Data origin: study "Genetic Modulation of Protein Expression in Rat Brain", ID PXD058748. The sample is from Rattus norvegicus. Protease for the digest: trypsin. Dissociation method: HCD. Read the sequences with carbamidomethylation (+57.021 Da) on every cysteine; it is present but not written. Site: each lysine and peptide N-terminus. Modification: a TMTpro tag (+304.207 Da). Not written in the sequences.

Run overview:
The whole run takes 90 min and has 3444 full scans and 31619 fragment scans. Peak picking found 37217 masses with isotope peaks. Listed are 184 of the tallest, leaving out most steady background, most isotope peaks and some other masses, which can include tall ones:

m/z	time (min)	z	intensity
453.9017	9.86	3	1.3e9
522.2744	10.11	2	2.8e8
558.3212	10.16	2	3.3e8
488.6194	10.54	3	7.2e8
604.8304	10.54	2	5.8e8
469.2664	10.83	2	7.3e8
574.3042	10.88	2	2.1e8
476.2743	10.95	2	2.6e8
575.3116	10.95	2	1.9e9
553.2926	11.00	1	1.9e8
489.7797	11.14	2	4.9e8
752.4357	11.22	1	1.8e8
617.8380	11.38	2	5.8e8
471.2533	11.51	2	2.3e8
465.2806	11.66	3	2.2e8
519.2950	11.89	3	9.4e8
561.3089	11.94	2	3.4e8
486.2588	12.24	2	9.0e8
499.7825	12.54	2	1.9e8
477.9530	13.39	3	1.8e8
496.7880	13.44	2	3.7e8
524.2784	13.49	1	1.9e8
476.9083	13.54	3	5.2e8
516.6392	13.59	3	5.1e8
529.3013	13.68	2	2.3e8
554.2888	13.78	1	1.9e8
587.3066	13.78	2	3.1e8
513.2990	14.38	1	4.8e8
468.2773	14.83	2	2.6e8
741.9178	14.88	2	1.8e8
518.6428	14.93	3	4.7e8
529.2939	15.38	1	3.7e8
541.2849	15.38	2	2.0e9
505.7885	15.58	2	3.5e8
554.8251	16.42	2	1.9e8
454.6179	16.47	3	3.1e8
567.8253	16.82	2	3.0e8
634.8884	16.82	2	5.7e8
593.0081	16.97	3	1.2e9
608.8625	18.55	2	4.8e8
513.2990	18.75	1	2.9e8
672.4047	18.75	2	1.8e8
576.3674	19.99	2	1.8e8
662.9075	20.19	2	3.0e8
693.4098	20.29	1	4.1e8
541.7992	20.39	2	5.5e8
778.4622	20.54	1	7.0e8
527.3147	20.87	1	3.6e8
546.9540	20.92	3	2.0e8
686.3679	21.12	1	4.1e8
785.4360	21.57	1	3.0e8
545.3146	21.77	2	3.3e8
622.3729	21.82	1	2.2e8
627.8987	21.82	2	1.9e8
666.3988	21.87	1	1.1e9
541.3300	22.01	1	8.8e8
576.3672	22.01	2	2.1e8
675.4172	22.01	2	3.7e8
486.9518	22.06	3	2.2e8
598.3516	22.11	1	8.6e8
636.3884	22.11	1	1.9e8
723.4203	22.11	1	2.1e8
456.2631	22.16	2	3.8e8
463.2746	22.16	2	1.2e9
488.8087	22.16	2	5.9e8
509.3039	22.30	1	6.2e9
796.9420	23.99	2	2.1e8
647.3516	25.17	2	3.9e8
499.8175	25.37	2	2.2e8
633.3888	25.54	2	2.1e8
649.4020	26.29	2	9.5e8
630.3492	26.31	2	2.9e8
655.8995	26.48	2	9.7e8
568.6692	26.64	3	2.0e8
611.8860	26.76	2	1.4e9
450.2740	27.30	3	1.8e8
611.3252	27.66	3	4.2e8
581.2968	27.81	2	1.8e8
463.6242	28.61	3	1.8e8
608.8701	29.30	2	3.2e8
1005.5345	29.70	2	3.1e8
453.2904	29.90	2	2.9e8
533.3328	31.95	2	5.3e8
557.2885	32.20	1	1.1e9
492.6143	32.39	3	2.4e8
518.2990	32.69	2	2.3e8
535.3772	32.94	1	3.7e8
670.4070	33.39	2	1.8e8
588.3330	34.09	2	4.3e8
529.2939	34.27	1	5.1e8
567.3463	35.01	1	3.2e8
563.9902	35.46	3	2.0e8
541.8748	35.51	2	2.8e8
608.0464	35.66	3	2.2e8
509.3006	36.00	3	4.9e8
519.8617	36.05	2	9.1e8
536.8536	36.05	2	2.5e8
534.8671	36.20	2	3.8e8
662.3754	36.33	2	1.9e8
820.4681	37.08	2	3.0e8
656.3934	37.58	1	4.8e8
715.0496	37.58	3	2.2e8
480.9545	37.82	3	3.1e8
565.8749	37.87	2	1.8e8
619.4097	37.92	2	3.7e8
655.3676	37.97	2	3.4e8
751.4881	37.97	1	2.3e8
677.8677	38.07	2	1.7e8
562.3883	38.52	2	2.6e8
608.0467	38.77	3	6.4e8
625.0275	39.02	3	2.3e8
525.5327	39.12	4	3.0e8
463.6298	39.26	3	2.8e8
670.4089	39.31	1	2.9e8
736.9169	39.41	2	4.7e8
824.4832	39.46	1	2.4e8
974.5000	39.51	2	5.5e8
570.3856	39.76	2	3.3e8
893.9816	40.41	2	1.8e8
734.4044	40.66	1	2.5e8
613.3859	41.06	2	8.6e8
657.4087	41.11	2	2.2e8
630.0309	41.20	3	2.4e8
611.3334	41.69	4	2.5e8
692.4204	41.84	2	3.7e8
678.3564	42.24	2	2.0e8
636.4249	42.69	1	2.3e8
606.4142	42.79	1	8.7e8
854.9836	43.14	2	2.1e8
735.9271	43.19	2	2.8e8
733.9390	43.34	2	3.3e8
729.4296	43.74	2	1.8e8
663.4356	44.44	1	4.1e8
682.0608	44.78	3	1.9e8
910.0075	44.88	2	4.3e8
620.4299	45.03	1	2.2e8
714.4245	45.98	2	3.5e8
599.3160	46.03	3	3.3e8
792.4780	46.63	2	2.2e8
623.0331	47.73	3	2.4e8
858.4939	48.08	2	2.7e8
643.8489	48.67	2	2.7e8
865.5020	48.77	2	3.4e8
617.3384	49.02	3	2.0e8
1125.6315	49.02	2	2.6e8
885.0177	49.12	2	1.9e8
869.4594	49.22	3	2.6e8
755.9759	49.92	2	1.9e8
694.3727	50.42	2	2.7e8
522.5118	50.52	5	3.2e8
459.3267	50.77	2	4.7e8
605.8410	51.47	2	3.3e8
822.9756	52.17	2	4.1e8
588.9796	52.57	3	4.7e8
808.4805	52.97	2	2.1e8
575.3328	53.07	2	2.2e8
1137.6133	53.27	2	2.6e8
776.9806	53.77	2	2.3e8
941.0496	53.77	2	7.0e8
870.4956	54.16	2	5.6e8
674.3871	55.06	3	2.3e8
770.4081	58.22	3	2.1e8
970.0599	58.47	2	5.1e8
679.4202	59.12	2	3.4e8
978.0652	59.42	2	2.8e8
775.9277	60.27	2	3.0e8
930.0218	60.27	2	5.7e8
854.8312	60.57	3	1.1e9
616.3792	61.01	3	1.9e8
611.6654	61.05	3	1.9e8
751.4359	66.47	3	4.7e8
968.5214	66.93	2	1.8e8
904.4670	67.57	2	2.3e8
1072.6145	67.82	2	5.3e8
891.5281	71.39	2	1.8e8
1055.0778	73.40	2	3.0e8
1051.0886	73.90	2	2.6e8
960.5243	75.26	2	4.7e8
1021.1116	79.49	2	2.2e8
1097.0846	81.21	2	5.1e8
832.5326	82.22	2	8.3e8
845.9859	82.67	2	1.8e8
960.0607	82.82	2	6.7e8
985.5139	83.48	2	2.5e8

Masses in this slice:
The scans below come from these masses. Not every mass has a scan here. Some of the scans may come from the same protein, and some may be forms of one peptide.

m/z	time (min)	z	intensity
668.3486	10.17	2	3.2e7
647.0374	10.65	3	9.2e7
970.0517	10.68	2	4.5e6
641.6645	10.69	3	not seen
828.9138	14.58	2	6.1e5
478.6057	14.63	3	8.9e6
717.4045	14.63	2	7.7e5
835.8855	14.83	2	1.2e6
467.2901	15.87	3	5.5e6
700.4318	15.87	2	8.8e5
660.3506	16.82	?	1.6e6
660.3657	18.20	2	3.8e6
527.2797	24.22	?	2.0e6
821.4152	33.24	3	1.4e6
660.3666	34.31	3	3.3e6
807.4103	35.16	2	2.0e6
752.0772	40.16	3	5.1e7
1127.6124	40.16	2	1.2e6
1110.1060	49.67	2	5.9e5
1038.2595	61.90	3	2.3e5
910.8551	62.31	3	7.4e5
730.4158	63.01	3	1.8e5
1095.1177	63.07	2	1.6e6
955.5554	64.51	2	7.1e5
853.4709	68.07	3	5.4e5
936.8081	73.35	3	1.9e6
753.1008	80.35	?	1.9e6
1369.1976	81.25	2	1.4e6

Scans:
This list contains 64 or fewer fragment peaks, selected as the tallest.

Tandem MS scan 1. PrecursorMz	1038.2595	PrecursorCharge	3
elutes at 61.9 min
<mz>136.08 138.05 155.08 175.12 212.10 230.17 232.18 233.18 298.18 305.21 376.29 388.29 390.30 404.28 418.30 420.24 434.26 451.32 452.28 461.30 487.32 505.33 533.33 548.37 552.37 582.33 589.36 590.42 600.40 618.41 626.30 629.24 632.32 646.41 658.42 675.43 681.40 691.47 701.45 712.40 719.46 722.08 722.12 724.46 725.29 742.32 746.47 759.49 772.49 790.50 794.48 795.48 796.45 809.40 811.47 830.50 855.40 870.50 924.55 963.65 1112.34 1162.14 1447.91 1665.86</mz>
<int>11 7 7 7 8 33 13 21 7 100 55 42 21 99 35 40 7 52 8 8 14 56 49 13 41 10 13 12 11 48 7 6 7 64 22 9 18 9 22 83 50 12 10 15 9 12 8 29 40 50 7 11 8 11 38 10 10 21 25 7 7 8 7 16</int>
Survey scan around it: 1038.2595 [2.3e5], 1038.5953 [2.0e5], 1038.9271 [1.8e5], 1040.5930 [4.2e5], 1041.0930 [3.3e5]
What each peak is: [(305.21, "tag ion"), (376.29, "a1"), (404.28, "b1"), (451.32, "y1"), (487.32, "b2-H2O"), (505.33, "b2"), (552.37, "y2"), (590.42, "a3"), (600.40, "b3-H2O"), (618.41, "b3"), (629.24, "internal PDQCQ"), (658.42, "internal PQK"), (691.47, "a4"), (701.45, "b4-H2O"), (712.40, "y3"), (719.46, "b4"), (724.46, "b8²⁺"), (742.32, "internal PDQCQL"), (772.49, "b5-H2O"), (790.50, "b5"), (811.47, "y4"), (830.50, "b10²⁺"), (870.50, "internal PQKPD"), (924.55, "y5"), (1162.14, "y14²⁺"), (1447.91, "b8"), (1665.86, "y11")]
What it could be:
  VTLTAPQKPDQCQLLVCTK: secure
From: TEN1 subunit of CST complex (Ten1, A0ABK0LG84)

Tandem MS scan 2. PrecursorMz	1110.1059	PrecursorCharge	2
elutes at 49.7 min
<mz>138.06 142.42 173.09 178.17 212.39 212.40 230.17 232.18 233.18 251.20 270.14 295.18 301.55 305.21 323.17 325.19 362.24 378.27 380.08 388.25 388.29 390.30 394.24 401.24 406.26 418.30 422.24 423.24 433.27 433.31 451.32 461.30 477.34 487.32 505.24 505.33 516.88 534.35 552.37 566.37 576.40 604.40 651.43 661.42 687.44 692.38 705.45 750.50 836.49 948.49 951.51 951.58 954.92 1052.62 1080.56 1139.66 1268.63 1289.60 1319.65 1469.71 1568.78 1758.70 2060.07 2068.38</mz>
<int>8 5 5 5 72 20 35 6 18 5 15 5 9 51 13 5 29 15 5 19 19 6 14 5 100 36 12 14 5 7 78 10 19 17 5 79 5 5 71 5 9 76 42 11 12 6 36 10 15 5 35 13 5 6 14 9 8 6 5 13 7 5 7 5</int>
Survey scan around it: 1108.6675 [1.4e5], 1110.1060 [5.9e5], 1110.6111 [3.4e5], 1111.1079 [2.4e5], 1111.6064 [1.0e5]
What each peak is: [(305.21, "tag ion"), (378.27, "a1"), (406.26, "b1"), (433.31, "y1-H2O"), (451.32, "y1"), (477.34, "a2"), (487.32, "b2-H2O"), (505.33, "b2"), (534.35, "y2-H2O"), (552.37, "y2"), (576.40, "a3"), (604.40, "b3"), (651.43, "y3"), (687.44, "b4-H2O"), (705.45, "b4"), (750.50, "y4"), (836.49, "b5"), (951.51, "b6"), (951.58, "y6"), (1052.62, "y7"), (1080.56, "b7"), (1139.66, "y8"), (1268.63, "b9"), (1469.71, "b11"), (1568.78, "b12")]
What it could be:
  TVVTMDESTSNVVTK: secure
From: Protein piccolo (Pclo, Q9JKS6)

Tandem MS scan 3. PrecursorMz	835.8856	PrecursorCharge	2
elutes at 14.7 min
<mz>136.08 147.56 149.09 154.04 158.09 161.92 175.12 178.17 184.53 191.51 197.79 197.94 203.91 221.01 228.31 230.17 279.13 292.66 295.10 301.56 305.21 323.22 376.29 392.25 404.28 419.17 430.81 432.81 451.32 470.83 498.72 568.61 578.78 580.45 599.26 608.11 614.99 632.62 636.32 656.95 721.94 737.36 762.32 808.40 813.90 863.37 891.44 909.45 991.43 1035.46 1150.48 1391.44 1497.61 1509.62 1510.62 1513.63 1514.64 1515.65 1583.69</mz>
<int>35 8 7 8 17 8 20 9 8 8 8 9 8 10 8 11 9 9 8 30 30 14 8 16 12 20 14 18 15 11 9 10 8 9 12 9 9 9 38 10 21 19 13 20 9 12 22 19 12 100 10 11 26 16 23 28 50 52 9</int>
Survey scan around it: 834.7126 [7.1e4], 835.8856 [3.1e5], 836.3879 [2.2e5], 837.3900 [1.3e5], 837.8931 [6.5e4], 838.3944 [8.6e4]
What each peak is: [(136.08, "imm. Y"), (158.09, "y1-NH3"), (175.12, "y1"), (305.21, "tag ion"), (392.25, "b1"), (419.17, "y3-NH3"), (599.26, "y4"), (636.32, "b3"), (737.36, "b4"), (762.32, "y5"), (808.40, "b5"), (863.37, "y6"), (891.44, "b6-H2O"), (909.45, "b6"), (1035.46, "y8"), (1150.48, "y9")]
What it could be:
  SEDTATYYCTR: secure
From: Ig-like domain-containing protein (A0ABK0LH71)

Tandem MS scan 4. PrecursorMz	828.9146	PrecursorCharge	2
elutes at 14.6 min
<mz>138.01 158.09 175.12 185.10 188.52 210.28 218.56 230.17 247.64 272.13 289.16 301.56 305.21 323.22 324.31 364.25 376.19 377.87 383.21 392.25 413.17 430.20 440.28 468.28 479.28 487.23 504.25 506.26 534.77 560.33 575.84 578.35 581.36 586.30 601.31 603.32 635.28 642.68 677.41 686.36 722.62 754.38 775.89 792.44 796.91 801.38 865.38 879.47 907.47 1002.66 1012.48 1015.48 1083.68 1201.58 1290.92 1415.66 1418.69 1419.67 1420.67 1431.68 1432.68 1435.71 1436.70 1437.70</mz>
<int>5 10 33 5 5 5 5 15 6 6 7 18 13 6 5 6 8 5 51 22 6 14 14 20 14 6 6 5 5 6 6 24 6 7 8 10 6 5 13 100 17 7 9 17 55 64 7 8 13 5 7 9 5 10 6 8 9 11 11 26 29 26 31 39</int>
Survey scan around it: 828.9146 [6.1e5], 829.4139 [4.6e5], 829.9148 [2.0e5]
What each peak is: [(158.09, "y1-NH3"), (175.12, "y1"), (272.13, "y2-NH3"), (289.16, "y2"), (305.21, "tag ion"), (364.25, "a1"), (376.19, "y3"), (392.25, "b1"), (479.28, "b2"), (487.23, "y4-NH3"), (504.25, "y4"), (560.33, "b3-H2O"), (578.35, "b3"), (586.30, "y5-NH3"), (603.32, "y5"), (677.41, "b4"), (686.36, "y6-CH4SO"), (792.44, "b5"), (796.91, "precursor-CH4SO²⁺"), (801.38, "y7-CH4SO"), (865.38, "y7"), (879.47, "a6"), (907.47, "b6"), (1015.48, "y9-CH4SO"), (1201.58, "y11-CH4SO")]
What it could be:
  SSVVDDM(+15.99)VQSNR: secure
From: Inositol-3-phosphate synthase 1 (Isyna1, Q6AYK3)

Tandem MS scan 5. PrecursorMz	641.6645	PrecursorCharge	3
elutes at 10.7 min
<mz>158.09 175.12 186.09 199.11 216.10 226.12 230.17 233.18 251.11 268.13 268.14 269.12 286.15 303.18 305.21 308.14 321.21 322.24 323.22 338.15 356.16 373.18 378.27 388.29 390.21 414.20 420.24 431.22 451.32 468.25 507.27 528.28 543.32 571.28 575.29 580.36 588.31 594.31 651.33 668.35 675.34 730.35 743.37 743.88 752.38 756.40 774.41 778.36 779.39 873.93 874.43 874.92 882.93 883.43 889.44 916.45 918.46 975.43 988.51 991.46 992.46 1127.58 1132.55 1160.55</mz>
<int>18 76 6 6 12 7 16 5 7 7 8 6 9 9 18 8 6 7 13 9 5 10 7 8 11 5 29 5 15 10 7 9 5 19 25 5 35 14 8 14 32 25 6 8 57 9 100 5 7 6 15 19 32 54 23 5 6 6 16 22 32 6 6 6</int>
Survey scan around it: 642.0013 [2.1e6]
What each peak is: [(158.09, "y1-NH3"), (175.12, "y1"), (186.09, "internal GQ"), (199.11, "internal PT"), (216.10, "internal SQ"), (286.15, "y2-NH3"), (303.18, "y2"), (305.21, "tag ion"), (373.18, "y3-NH3"), (390.21, "y3"), (414.20, "internal PTSQ"), (420.24, "b1"), (468.25, "b6²⁺"), (507.27, "b2"), (571.28, "y5-NH3"), (575.29, "b8²⁺"), (588.31, "y5"), (594.31, "b3"), (651.33, "b4"), (668.35, "b10²⁺"), (675.34, "y6"), (743.37, "y14-H2O²⁺"), (743.88, "y14-H2O²⁺ M+1"), (752.38, "y14²⁺"), (756.40, "y7-H2O"), (774.41, "y7"), (779.39, "b5"), (889.44, "y8"), (918.46, "b6-NH3"), (988.51, "y9"), (1127.58, "y10-NH3"), (1132.55, "b8-NH3")]
What it could be:
  DSSGQRVDVSPTSQR: secure
From: Aconitate hydratase, mitochondrial (Aco2, Q9ER34)

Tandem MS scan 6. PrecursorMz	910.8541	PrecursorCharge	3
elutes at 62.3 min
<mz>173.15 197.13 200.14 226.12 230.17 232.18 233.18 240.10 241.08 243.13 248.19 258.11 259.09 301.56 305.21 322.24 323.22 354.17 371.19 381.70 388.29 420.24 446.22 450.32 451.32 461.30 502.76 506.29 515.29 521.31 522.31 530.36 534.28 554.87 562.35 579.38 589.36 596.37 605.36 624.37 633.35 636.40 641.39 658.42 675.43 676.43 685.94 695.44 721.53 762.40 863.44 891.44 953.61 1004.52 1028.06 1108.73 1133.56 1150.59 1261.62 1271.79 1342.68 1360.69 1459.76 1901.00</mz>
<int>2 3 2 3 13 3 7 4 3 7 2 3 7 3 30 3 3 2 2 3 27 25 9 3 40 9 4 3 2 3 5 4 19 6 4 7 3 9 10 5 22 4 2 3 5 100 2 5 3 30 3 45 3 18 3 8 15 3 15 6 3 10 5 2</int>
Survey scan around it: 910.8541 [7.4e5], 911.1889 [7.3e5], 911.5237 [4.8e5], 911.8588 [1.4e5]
What each peak is: [(226.12, "internal PQ"), (240.10, "internal EQ-H2O"), (241.08, "internal EE-H2O"), (243.13, "internal EL"), (258.11, "internal EQ"), (259.09, "internal EE"), (305.21, "tag ion"), (371.19, "internal LEQ"), (420.24, "b1"), (451.32, "y1"), (506.29, "a2"), (530.36, "internal KP"), (534.28, "b2"), (554.87, "y4²⁺"), (562.35, "y2-NH3"), (579.38, "y2"), (596.37, "internal YK"), (605.36, "a3"), (633.35, "b3"), (636.40, "y5²⁺"), (658.42, "y3-H2O"), (676.43, "y3"), (685.94, "y6²⁺"), (695.44, "internal VYK"), (762.40, "b4"), (863.44, "a5"), (891.44, "b5"), (1004.52, "b6"), (1028.06, "b12²⁺"), (1108.73, "y4"), (1133.56, "b7"), (1261.62, "b8"), (1271.79, "y5"), (1342.68, "b9-H2O"), (1360.69, "b9"), (1459.76, "b10")]
What it could be:
  DNVEELEQVVYKPQK: secure
From: RNA helicase (Rig1, A0A8I6GKW7)

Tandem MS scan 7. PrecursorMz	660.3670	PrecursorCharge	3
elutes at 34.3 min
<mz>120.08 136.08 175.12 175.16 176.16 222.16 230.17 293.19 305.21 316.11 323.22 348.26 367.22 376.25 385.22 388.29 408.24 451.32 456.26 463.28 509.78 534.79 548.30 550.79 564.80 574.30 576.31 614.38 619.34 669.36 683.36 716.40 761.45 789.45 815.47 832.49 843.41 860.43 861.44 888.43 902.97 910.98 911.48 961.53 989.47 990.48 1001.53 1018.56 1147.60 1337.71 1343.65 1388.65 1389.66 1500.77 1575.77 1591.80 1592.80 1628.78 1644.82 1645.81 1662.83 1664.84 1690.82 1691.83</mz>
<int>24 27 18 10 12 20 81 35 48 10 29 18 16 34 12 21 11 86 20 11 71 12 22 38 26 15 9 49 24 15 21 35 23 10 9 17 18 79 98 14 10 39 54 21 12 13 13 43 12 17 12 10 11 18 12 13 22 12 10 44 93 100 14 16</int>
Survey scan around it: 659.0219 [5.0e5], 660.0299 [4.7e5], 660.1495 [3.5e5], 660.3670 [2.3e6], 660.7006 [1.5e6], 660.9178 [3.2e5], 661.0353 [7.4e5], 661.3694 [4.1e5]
What each peak is: [(120.08, "imm. F"), (136.08, "imm. Y"), (305.21, "tag ion"), (316.11, "internal ADE"), (348.26, "a1"), (367.22, "b4²⁺"), (376.25, "b1"), (408.24, "b5-NH3²⁺"), (451.32, "y1"), (463.28, "b2"), (509.78, "b7²⁺"), (574.30, "b8²⁺"), (614.38, "y2"), (683.36, "b10²⁺"), (716.40, "b4-NH3"), (761.45, "y3"), (815.47, "b5-NH3"), (832.49, "b5"), (961.53, "y5"), (1001.53, "b7-NH3"), (1018.56, "b7"), (1147.60, "b8")]
What it could be:
  ASNRVADEAFYK: secure
From: Clathrin light chain A (Clta, P08081)

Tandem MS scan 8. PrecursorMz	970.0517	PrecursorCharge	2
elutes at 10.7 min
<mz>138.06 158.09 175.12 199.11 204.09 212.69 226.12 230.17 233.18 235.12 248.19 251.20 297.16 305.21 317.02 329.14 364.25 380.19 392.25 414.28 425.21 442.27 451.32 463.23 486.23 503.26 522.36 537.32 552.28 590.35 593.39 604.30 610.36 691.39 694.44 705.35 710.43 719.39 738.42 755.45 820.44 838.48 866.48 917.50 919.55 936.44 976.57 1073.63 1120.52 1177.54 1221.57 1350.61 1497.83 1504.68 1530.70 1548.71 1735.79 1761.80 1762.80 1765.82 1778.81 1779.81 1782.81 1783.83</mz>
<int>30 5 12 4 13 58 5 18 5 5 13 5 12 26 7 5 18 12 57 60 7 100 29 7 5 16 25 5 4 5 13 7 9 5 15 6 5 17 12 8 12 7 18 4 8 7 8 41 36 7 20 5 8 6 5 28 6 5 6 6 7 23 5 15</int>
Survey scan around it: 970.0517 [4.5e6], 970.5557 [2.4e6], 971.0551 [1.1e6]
What each peak is: [(297.16, "internal PAQ"), (305.21, "tag ion"), (380.19, "internal QPGP"), (414.28, "a1"), (425.21, "internal PAQQ"), (442.27, "b1"), (451.32, "y1"), (522.36, "y2"), (537.32, "y8²⁺"), (552.28, "internal PGPQTA"), (593.39, "y3"), (610.36, "b3"), (694.44, "y4"), (710.43, "a4"), (738.42, "b4"), (838.48, "a5"), (866.48, "b5"), (919.55, "y6"), (976.57, "y7"), (1073.63, "y8"), (1497.83, "y12")]
What it could be:
  HPAQQPGPQTAAK: secure
From: Protein piccolo (Pclo, Q9JKS6)

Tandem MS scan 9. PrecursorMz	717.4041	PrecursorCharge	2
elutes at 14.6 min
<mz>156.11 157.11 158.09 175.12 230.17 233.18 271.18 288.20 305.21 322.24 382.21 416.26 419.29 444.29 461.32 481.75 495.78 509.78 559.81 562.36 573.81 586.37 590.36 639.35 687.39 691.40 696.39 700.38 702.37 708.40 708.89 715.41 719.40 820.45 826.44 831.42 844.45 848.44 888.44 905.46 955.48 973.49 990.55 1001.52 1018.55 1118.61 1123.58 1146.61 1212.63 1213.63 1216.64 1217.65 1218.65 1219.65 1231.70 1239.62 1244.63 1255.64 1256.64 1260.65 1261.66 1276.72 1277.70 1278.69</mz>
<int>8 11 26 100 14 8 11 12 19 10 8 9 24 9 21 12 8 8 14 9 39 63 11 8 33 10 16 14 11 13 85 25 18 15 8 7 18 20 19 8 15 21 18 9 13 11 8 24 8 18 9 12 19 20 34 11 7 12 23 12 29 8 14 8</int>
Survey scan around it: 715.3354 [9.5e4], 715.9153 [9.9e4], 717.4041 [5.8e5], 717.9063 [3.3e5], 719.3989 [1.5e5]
What each peak is: [(157.11, "y1-H2O"), (158.09, "y1-NH3"), (175.12, "y1"), (271.18, "y2-NH3"), (288.20, "y2"), (305.21, "tag ion"), (416.26, "y3"), (461.32, "b1"), (509.78, "b6²⁺"), (562.36, "a2"), (573.81, "b7²⁺"), (586.37, "y5"), (590.36, "b2"), (691.40, "a3"), (702.37, "b3-NH3"), (708.40, "precursor-H2O²⁺"), (708.89, "precursor-NH3²⁺"), (715.41, "y6"), (719.40, "b3"), (820.45, "a4"), (826.44, "y7-H2O"), (831.42, "b4-NH3"), (844.45, "y7"), (848.44, "b4"), (888.44, "b5-NH3"), (905.46, "b5"), (955.48, "y8-H2O"), (973.49, "y8"), (990.55, "a6"), (1001.52, "b6-NH3"), (1018.55, "b6"), (1118.61, "a7"), (1146.61, "b7")]
What it could be:
  REEEGIQLR: probable
  REEEGLQLR: outside chance
From: Importin subunit alpha (Kpna6, Q3KR98) (or a close relative)

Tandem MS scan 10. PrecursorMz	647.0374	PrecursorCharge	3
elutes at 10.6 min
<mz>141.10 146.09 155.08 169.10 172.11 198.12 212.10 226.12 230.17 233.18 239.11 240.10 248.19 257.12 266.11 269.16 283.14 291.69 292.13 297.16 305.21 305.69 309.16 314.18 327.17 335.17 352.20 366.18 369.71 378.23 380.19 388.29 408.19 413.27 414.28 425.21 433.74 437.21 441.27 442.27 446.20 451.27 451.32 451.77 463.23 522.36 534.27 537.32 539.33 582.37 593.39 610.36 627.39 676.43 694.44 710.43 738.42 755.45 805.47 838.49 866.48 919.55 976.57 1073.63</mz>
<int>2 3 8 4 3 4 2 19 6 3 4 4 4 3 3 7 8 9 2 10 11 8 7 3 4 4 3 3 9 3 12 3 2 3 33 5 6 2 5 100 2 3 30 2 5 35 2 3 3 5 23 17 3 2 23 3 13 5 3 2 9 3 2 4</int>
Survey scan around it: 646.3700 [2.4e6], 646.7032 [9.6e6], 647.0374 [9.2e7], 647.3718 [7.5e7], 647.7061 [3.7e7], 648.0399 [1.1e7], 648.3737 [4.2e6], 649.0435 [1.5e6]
The same neutral mass as scan 8, at another charge and at about the same time. The peaks in common include scan 8's y1, y2, y3, y4, y6, y7, y8 and y8²⁺.
What each peak is: [(141.10, "internal PA-CO"), (155.08, "internal PG"), (169.10, "internal PA"), (198.12, "internal QP-CO"), (226.12, "internal QP"), (257.12, "internal QQ"), (283.14, "internal QPG"), (297.16, "internal PAQ"), (305.21, "tag ion"), (305.69, "b3²⁺"), (309.16, "internal PQT-H2O"), (327.17, "internal PQT"), (369.71, "b4²⁺"), (380.19, "internal QPGP"), (414.28, "a1"), (425.21, "internal PAQQ"), (433.74, "b5²⁺"), (442.27, "b1"), (451.27, "y6-H2O²⁺"), (451.32, "y1"), (451.77, "y6-NH3²⁺"), (522.36, "y2"), (537.32, "y8²⁺"), (539.33, "b2"), (582.37, "a3"), (593.39, "y3"), (610.36, "b3"), (676.43, "y4-H2O"), (694.44, "y4"), (710.43, "a4"), (738.42, "b4"), (805.47, "y5-NH3"), (838.49, "a5"), (866.48, "b5"), (919.55, "y6"), (976.57, "y7"), (1073.63, "y8")]
What it could be:
  HPAQQPGPQTAAK: secure
From: Protein piccolo (Pclo, Q9JKS6)

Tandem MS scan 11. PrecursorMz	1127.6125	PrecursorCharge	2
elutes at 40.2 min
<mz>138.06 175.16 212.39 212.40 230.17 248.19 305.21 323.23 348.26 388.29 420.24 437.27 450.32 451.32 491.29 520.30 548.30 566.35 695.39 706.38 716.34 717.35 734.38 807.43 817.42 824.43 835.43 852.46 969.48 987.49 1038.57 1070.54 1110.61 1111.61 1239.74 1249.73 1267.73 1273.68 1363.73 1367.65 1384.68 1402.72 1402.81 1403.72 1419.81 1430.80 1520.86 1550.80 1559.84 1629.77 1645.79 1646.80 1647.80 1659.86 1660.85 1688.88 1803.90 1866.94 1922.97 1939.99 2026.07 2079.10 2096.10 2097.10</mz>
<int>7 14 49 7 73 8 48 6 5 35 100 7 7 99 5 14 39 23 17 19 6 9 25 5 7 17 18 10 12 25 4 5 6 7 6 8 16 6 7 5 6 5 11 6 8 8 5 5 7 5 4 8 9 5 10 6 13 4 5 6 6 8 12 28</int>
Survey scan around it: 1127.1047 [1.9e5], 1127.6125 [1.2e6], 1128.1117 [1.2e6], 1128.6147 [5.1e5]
What each peak is: [(305.21, "tag ion"), (420.24, "b1"), (451.32, "y1"), (520.30, "a2"), (548.30, "b2"), (566.35, "y2"), (695.39, "y3"), (706.38, "a3"), (717.35, "b3-NH3"), (734.38, "b3"), (807.43, "a4"), (817.42, "b4-H2O"), (824.43, "y4"), (835.43, "b4"), (969.48, "y5-H2O"), (987.49, "y5"), (1239.74, "a5"), (1249.73, "b5-H2O"), (1267.73, "b5"), (1419.81, "y6"), (1430.80, "b6"), (1520.86, "y7"), (1559.84, "b7"), (1688.88, "b8"), (1803.90, "b9")]
What it could be:
  DQWTKYEEDK: secure
From: Cytochrome b-c1 complex subunit 7 (Uqcrb, K3W4V0)

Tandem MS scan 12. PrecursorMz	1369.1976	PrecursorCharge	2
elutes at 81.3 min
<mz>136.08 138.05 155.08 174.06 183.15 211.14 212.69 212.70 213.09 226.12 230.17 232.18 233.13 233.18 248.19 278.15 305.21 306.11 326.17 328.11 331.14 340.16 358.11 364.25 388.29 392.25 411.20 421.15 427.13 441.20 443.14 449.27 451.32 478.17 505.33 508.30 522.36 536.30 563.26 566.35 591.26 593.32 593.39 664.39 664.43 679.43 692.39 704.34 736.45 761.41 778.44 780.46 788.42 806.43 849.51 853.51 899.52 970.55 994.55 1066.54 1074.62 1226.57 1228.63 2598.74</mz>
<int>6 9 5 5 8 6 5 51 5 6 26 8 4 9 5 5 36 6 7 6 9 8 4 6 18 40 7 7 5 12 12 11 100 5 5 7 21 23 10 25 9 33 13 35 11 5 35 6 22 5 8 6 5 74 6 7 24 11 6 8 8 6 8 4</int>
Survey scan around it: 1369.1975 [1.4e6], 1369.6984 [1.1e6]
What each peak is: [(136.08, "imm. Y"), (305.21, "tag ion"), (331.14, "internal CGL"), (364.25, "a1"), (392.25, "b1"), (421.15, "internal PYC"), (449.27, "b2"), (451.32, "y1"), (478.17, "internal PYCG"), (508.30, "a3"), (536.30, "b3"), (566.35, "y2"), (591.26, "internal PYCGL"), (593.32, "b4"), (664.39, "a5"), (679.43, "y3"), (692.39, "b5"), (704.34, "internal PYCGLI"), (736.45, "y4"), (778.44, "a6"), (788.42, "b6-H2O"), (806.43, "b6"), (899.52, "y5"), (970.55, "y6"), (1066.54, "b8"), (1226.57, "b9"), (1228.63, "y8")]
What it could be:
  SGSGVNPYCGLIEEAYGLDK: secure
From: Importin subunit alpha (Kpna6, Q3KR98)

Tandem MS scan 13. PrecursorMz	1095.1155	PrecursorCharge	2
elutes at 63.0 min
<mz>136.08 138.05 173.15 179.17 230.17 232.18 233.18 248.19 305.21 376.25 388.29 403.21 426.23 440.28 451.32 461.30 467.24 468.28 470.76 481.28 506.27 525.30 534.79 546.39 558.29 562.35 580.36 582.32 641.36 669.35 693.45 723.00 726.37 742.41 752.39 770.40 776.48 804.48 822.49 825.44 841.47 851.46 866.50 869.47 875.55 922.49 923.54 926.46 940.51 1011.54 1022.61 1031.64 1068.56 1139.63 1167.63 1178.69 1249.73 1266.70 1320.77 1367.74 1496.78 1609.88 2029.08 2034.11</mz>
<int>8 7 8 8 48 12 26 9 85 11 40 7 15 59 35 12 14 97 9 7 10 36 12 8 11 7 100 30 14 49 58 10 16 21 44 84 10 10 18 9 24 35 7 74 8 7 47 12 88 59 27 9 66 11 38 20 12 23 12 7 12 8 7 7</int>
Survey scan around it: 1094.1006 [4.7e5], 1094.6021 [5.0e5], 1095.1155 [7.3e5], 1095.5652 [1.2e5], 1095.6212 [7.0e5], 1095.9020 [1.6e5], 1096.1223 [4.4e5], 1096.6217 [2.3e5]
What each peak is: [(136.08, "imm. Y"), (305.21, "tag ion"), (440.28, "a1"), (468.28, "b1"), (525.30, "b2"), (546.39, "internal IK"), (562.35, "y2-H2O"), (580.36, "y2"), (582.32, "b3"), (641.36, "a4"), (669.35, "b4"), (693.45, "y3"), (742.41, "a5"), (752.39, "b5-H2O"), (770.40, "b5"), (776.48, "internal TEIK"), (804.48, "y4-H2O"), (822.49, "y4"), (841.47, "a6"), (851.46, "b6-H2O"), (869.47, "b6"), (922.49, "b7-H2O"), (923.54, "y5"), (940.51, "b7"), (1011.54, "b8"), (1022.61, "y6"), (1068.56, "b9"), (1139.63, "a10"), (1167.63, "b10"), (1178.69, "y8"), (1249.73, "y9"), (1266.70, "b11"), (1320.77, "y10"), (1367.74, "b12"), (1496.78, "b13"), (1609.88, "b14")]
What it could be:
  YGGSTVAAGVVTEIKE: secure
From: HBS1-like protein (Hbs1l, Q6AXM7)

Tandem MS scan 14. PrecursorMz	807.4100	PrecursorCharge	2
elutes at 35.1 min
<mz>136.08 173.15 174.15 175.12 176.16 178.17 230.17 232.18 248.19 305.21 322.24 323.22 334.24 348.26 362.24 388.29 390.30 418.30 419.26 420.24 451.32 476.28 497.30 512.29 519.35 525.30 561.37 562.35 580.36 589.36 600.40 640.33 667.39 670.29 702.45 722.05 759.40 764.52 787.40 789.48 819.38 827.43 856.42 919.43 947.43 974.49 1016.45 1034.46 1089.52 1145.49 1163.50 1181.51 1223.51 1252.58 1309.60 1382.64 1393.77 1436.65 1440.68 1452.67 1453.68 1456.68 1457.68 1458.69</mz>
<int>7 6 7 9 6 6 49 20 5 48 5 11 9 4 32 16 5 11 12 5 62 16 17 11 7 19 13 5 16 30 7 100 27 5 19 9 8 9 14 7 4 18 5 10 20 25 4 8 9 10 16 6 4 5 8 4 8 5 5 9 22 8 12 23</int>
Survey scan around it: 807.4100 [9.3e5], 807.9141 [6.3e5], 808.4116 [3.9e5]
What each peak is: [(136.08, "imm. Y"), (305.21, "tag ion"), (334.24, "a1"), (362.24, "b1"), (451.32, "y1"), (497.30, "a2"), (525.30, "b2"), (562.35, "y2-H2O"), (580.36, "y2"), (640.33, "b3"), (667.39, "y3"), (759.40, "a4"), (787.40, "b4"), (827.43, "y4"), (919.43, "a5"), (947.43, "b5"), (974.49, "y5"), (1016.45, "b6-H2O"), (1034.46, "b6"), (1089.52, "y6"), (1145.49, "b7-H2O"), (1163.50, "b7"), (1252.58, "y7")]
What it could be:
  GYDFCSEK: secure
From: Protein kinase C-binding protein NELL2 (Nell2, Q62918)

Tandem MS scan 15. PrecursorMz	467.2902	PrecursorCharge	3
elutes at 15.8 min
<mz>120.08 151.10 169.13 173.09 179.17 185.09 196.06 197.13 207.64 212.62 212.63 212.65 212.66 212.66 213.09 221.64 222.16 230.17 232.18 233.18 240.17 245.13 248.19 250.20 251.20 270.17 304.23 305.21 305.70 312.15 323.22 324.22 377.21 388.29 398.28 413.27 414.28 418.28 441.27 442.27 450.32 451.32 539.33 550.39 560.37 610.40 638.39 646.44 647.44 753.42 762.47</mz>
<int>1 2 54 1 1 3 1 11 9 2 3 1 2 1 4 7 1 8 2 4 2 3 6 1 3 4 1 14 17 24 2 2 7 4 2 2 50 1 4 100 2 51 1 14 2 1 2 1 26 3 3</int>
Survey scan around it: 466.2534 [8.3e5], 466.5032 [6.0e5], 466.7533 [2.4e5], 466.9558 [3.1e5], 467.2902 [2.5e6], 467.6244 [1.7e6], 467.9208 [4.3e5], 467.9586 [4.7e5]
What each peak is: [(169.13, "internal PV-CO"), (185.09, "internal DP-CO"), (197.13, "internal PV"), (213.09, "internal DP"), (221.64, "b1²⁺"), (270.17, "b2²⁺"), (305.21, "tag ion"), (312.15, "internal PVD"), (324.22, "y3²⁺"), (377.21, "b4²⁺"), (414.28, "a1"), (442.27, "b1"), (451.32, "y1"), (539.33, "b2"), (550.39, "y2"), (610.40, "a3"), (638.39, "b3"), (647.44, "y3"), (753.42, "b4"), (762.47, "y4")]
What it could be:
  HPVDPVK: secure
From: Splicing regulator ARVCF (Arvcf, B4F7F3)

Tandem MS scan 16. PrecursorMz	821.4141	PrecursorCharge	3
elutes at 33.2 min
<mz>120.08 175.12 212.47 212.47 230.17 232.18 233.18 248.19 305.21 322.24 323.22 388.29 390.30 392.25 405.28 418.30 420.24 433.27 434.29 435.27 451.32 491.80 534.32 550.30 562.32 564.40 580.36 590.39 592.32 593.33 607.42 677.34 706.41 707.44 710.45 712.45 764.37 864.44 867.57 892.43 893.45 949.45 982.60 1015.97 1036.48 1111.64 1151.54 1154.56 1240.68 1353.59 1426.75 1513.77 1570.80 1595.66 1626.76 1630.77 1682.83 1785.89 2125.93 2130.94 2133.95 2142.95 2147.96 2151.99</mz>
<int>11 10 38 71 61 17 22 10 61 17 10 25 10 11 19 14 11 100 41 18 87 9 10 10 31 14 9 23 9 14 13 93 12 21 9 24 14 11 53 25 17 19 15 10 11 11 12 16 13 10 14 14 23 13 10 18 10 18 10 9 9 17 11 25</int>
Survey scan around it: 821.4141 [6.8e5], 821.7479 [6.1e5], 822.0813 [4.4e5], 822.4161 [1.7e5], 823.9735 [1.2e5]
What each peak is: [(120.08, "imm. F"), (305.21, "tag ion"), (405.28, "a1"), (433.27, "b1"), (434.29, "y4²⁺"), (451.32, "y1"), (491.80, "y5²⁺"), (534.32, "a2"), (562.32, "b2"), (590.39, "y2-NH3"), (607.42, "y2"), (677.34, "b3"), (764.37, "b4"), (864.44, "a5"), (867.57, "y4"), (892.43, "b5"), (893.45, "y13²⁺"), (949.45, "b6"), (982.60, "y5"), (1036.48, "b7"), (1111.64, "y6"), (1240.68, "y7"), (1426.75, "y9"), (1513.77, "y10"), (1570.80, "y11"), (1595.66, "b12"), (1785.89, "y13")]
What it could be:
  QEDSQGSGEEEDFIRK: secure
From: Protein piccolo (Pclo, Q9JKS6)

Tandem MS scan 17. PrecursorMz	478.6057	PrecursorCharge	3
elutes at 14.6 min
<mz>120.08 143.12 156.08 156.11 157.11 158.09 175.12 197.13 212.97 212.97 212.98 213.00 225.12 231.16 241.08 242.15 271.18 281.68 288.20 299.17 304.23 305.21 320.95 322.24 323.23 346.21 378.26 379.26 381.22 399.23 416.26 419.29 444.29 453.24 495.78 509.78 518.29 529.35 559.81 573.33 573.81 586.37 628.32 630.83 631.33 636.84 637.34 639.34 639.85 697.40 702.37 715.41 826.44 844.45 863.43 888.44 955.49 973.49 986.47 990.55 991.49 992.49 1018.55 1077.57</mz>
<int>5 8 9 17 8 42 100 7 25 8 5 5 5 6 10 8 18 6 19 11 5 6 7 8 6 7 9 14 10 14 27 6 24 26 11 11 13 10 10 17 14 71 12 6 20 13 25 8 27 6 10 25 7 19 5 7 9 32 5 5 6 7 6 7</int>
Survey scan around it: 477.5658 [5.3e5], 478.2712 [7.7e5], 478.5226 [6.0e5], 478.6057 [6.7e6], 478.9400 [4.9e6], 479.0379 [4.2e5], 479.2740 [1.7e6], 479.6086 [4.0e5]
Same neutral mass as scan 9, in a different charge state and at about the same time. Recurring here: that scan's b7²⁺, y1, y2, y3, y5, y6, y7 and y8.
What each peak is: [(157.11, "y1-H2O"), (158.09, "y1-NH3"), (175.12, "y1"), (231.16, "b1²⁺"), (242.15, "internal IQ"), (271.18, "y2-NH3"), (288.20, "y2"), (299.17, "internal GIQ"), (305.21, "tag ion"), (399.23, "y3-NH3"), (416.26, "y3"), (453.24, "b5²⁺"), (509.78, "b6²⁺"), (529.35, "y4"), (573.33, "b2-NH3"), (573.81, "b7²⁺"), (586.37, "y5"), (697.40, "y6-H2O"), (702.37, "b3-NH3"), (715.41, "y6"), (826.44, "y7-H2O"), (844.45, "y7"), (888.44, "b5-NH3"), (955.49, "y8-H2O"), (973.49, "y8"), (990.55, "a6"), (1018.55, "b6")]
What it could be:
  REEEGIQLR: probable
  REEEGLQLR: outside chance
From: Importin subunit alpha (Kpna6, Q3KR98) (or a close relative)

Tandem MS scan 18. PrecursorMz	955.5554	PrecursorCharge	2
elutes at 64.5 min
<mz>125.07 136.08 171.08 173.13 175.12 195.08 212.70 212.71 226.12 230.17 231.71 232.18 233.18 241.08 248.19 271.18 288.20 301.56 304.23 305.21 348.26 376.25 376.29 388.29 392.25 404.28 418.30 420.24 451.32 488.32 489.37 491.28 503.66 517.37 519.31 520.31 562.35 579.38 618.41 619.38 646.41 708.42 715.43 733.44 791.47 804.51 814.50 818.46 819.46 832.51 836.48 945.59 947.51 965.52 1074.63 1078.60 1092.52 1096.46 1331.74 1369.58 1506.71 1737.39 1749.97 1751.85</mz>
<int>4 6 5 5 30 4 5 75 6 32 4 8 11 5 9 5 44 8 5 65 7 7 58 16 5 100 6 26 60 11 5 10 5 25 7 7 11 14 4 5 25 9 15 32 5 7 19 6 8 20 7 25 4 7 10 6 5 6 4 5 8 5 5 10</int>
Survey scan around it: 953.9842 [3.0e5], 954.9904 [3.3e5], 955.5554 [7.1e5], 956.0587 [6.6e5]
What each peak is: [(305.21, "tag ion"), (376.29, "a1"), (404.28, "b1"), (451.32, "y1"), (489.37, "a2"), (517.37, "b2"), (562.35, "y2-NH3"), (579.38, "y2"), (618.41, "a3"), (646.41, "b3"), (708.42, "y3"), (715.43, "b4-H2O"), (733.44, "b4"), (804.51, "a5"), (814.50, "b5-H2O"), (818.46, "y4-H2O"), (819.46, "y4-NH3"), (832.51, "b5"), (836.48, "y4"), (945.59, "b6"), (947.51, "y5-H2O"), (965.52, "y5"), (1074.63, "b7"), (1078.60, "y6"), (1331.74, "b9")]
What it could be:
  VLESVIEQEQK: secure
From: Retinoblastoma-like protein 2 (Rbl2, O55081)

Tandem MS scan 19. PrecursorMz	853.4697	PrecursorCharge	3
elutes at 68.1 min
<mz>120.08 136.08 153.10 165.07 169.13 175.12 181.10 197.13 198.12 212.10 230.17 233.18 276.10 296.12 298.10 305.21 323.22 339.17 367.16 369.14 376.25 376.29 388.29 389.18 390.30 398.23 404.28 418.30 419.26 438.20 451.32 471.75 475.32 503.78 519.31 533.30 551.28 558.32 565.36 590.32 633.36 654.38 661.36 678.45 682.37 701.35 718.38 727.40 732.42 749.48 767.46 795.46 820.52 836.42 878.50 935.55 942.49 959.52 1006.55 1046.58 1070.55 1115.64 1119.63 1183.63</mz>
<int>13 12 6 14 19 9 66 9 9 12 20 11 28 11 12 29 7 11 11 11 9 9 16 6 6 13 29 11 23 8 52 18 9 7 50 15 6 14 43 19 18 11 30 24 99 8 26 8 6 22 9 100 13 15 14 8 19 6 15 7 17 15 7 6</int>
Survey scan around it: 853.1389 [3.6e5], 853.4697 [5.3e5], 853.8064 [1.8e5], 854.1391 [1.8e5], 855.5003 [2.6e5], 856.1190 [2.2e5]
What each peak is: [(136.08, "imm. Y"), (169.13, "internal PV-CO"), (197.13, "internal PV"), (276.10, "internal M(+15.99)Q"), (305.21, "tag ion"), (376.29, "a1"), (389.18, "internal IM(+15.99)Q"), (404.28, "b1"), (451.32, "y1"), (519.31, "b2"), (558.32, "y8-CH4SO²⁺"), (565.36, "y2"), (590.32, "y8²⁺"), (654.38, "a3"), (678.45, "y3"), (682.37, "b3"), (749.48, "y4"), (767.46, "a4"), (795.46, "b4"), (820.52, "y5"), (878.50, "b5-CH4SO"), (935.55, "y6"), (942.49, "b5"), (1006.55, "b6-CH4SO"), (1070.55, "b6"), (1115.64, "y8-CH4SO"), (1119.63, "b7-CH4SO"), (1183.63, "b7")]
What it could be:
  VDYIM(+15.99)QLPVPM(+15.99)DAALNK: secure
From: Ubiquitin carboxyl-terminal hydrolase (Usp5, A6ILL7)

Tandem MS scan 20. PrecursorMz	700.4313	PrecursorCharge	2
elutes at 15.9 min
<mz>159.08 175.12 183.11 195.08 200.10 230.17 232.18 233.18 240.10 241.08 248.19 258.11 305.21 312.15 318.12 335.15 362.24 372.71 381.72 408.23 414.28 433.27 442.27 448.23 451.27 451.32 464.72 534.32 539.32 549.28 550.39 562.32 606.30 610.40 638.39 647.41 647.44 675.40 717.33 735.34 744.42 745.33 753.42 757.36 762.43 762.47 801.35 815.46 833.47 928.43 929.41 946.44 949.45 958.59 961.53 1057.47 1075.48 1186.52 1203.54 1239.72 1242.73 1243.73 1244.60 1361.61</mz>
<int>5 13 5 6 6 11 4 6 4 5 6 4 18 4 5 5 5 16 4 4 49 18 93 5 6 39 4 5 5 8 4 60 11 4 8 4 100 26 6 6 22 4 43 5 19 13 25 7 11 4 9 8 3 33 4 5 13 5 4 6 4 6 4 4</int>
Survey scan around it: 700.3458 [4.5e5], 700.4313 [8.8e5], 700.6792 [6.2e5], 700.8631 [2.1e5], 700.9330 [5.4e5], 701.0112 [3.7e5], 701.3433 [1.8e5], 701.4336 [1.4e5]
Same neutral mass as scan 15, at another charge and at about the same time. Shared peaks include scan 15's b1, b2, b3, b4, y1, y2, y3 and y4.
What each peak is: [(305.21, "tag ion"), (312.15, "internal PVD"), (414.28, "a1"), (442.27, "b1"), (451.32, "y1"), (539.32, "b2"), (550.39, "y2"), (610.40, "a3"), (638.39, "b3"), (647.44, "y3"), (753.42, "b4"), (762.47, "y4"), (958.59, "y6")]
What it could be:
  HPVDPVK: secure
From: Splicing regulator ARVCF (Arvcf, B4F7F3)

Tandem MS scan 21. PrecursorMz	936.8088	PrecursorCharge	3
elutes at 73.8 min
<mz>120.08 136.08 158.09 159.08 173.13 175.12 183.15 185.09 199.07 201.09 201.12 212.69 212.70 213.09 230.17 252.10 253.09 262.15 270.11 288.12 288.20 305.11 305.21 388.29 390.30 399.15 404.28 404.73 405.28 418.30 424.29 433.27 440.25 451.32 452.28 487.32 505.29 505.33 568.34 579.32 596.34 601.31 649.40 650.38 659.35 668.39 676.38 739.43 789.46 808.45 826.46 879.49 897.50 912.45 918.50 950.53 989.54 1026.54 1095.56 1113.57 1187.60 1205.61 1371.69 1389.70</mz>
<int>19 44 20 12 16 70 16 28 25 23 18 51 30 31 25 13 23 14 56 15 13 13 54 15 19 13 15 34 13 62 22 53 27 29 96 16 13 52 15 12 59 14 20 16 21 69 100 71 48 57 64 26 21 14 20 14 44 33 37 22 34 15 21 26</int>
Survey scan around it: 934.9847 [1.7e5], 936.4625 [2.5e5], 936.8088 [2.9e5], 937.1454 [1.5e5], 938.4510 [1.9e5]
What each peak is: [(120.08, "imm. F"), (136.08, "imm. Y"), (158.09, "y1-NH3"), (159.08, "internal AS"), (173.13, "internal SL-CO"), (175.12, "y1"), (201.09, "internal AE"), (201.12, "internal SL"), (262.15, "y2"), (270.11, "internal SAE-H2O"), (288.12, "internal SAE"), (305.21, "tag ion"), (390.30, "a1"), (418.30, "b1"), (487.32, "b2-H2O"), (505.33, "b2"), (579.32, "y5"), (650.38, "b3-H2O"), (659.35, "y6-NH3"), (668.39, "b3"), (676.38, "y6"), (739.43, "b4"), (789.46, "y7"), (808.45, "b5-H2O"), (826.46, "b5"), (879.49, "b6-H2O"), (897.50, "b6"), (918.50, "y8"), (989.54, "y9"), (1026.54, "b7"), (1095.56, "b8-H2O"), (1113.57, "b8"), (1187.60, "y11-H2O"), (1205.61, "y11"), (1389.70, "y13-CH4SO")]
What it could be:
  LSYASAESLETM(+15.99)SEAELPLGFSR: probable
From: SRC kinase signaling inhibitor 1 (Srcin1, Q9QXY2)

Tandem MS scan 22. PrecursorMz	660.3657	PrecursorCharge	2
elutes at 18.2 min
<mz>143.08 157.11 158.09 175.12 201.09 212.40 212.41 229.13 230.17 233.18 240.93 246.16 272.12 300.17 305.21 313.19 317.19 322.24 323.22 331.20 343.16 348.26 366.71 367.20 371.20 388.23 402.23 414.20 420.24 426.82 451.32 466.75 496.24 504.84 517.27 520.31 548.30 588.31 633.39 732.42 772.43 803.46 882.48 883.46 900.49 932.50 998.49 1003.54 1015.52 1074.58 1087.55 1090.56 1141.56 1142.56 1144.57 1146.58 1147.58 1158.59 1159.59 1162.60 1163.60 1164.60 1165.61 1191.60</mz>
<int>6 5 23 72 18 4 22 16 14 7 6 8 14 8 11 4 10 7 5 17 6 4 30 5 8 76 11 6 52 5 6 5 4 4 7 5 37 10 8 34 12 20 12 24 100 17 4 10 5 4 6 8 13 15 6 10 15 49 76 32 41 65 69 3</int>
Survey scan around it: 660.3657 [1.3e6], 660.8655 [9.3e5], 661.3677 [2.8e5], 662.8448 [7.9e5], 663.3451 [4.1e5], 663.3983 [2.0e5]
What each peak is: [(143.08, "internal AA"), (157.11, "y1-H2O"), (158.09, "y1-NH3"), (175.12, "y1"), (201.09, "internal AE"), (229.13, "y2-NH3"), (246.16, "y2"), (272.12, "internal AAE"), (300.17, "y3-NH3"), (305.21, "tag ion"), (313.19, "internal QLA"), (317.19, "y3"), (343.16, "internal AAEA"), (371.20, "y4-NH3"), (388.23, "y4"), (420.24, "b1"), (517.27, "y5"), (520.31, "a2"), (548.30, "b2"), (588.31, "y6"), (633.39, "a3"), (732.42, "b4"), (772.43, "y8"), (803.46, "b5"), (882.48, "y9-H2O"), (883.46, "y9-NH3"), (900.49, "y9"), (932.50, "b6"), (1003.54, "b7"), (1074.58, "b8")]
What it could be:
  DQLAAEAAAR: secure
From: Carboxyl-terminal PDZ ligand of neuronal nitric oxide synthase protein (Nos1ap, O54960)

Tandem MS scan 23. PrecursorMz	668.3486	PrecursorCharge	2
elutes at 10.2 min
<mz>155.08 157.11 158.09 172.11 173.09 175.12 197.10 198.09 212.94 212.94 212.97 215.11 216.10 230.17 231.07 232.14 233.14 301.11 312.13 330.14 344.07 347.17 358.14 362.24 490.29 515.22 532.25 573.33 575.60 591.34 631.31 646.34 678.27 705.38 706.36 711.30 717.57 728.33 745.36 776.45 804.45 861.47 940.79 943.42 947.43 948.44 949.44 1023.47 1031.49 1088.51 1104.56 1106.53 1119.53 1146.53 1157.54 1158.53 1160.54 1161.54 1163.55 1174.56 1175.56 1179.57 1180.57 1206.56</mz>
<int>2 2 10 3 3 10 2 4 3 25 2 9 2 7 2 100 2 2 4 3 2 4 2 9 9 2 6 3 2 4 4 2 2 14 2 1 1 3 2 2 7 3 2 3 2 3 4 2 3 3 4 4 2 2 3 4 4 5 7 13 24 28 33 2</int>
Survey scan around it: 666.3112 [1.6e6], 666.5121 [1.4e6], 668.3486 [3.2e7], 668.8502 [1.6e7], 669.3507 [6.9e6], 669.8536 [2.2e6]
What each peak is: [(157.11, "y1-H2O"), (158.09, "y1-NH3"), (175.12, "y1"), (198.09, "internal TN-H2O"), (215.11, "y2-NH3"), (216.10, "internal TN"), (232.14, "y2"), (301.11, "internal GQD"), (330.14, "y3-NH3"), (347.17, "y3"), (358.14, "internal GQDG"), (362.24, "b1"), (490.29, "b2"), (515.22, "y5-NH3"), (532.25, "y5"), (573.33, "b3-H2O"), (591.34, "b3"), (631.31, "y6"), (705.38, "b4"), (728.33, "y7-NH3"), (745.36, "y7"), (776.45, "a5"), (804.45, "b5"), (861.47, "b6"), (1104.56, "b8")]
What it could be:
  GQTNVGQDGR: secure
From: Vacuolar protein sorting-associated protein 53 homolog (Vps53, A6HGU5)

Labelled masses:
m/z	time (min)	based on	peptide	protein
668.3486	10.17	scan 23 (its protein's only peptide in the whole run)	GQTNVGQDGR	Vps53 (rests on one peptide)
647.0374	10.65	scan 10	HPAQQPGPQTAAK	Pclo
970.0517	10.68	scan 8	HPAQQPGPQTAAK	Pclo
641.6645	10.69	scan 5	DSSGQRVDVSPTSQR	Aco2
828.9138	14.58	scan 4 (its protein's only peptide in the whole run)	SSVVDDM(+15.99)VQSNR	Isyna1 (rests on one peptide)
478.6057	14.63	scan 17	REEEGIQLR	Kpna6 (or a close relative)
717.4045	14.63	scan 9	REEEGIQLR	Kpna6 (or a close relative)
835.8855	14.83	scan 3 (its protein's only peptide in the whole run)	SEDTATYYCTR	Ig-like domain-containing protein (A0ABK0LH71) (rests on one peptide)
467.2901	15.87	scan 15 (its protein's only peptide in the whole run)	HPVDPVK	Arvcf (rests on one peptide)
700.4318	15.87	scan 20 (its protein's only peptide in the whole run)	HPVDPVK	Arvcf (rests on one peptide)
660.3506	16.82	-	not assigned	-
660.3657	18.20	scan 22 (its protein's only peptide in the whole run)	DQLAAEAAAR	Nos1ap (rests on one peptide)
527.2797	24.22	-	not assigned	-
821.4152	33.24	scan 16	QEDSQGSGEEEDFIRK	Pclo
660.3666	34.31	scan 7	ASNRVADEAFYK	Clta
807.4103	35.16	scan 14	GYDFCSEK	Nell2
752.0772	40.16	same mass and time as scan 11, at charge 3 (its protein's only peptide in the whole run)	DQWTKYEEDK	Uqcrb (rests on one peptide)
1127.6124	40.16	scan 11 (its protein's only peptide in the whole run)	DQWTKYEEDK	Uqcrb (rests on one peptide)
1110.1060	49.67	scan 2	TVVTMDESTSNVVTK	Pclo
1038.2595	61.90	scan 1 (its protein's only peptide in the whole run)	VTLTAPQKPDQCQLLVCTK	Ten1 (rests on one peptide)
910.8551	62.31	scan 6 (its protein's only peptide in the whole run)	DNVEELEQVVYKPQK	Rig1 (rests on one peptide)
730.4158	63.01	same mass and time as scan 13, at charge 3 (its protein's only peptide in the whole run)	YGGSTVAAGVVTEIKE	Hbs1l (rests on one peptide)
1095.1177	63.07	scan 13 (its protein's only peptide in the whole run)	YGGSTVAAGVVTEIKE	Hbs1l (rests on one peptide)
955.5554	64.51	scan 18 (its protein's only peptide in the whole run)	VLESVIEQEQK	Rbl2 (rests on one peptide)
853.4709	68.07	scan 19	VDYIM(+15.99)QLPVPM(+15.99)DAALNK	Usp5
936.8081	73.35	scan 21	LSYASAESLETM(+15.99)SEAELPLGFSR	Srcin1
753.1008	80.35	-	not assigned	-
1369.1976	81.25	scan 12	SGSGVNPYCGLIEEAYGLDK	Kpna6

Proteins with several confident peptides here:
- Scans 2, 8, 10 and 16: 3 peptides of Protein piccolo (Pclo, Q9JKS6). These scans cover residues 356-368, 1490-1505 and 2852-2866 of its 5085 residues.
- Scans 9, 12 and 17: 2 peptides of Importin subunit alpha (Kpna6, Q3KR98). These scans cover residues 36-44 and 464-483 of its 541 residues. 1 of the peptides could also come from a close relative.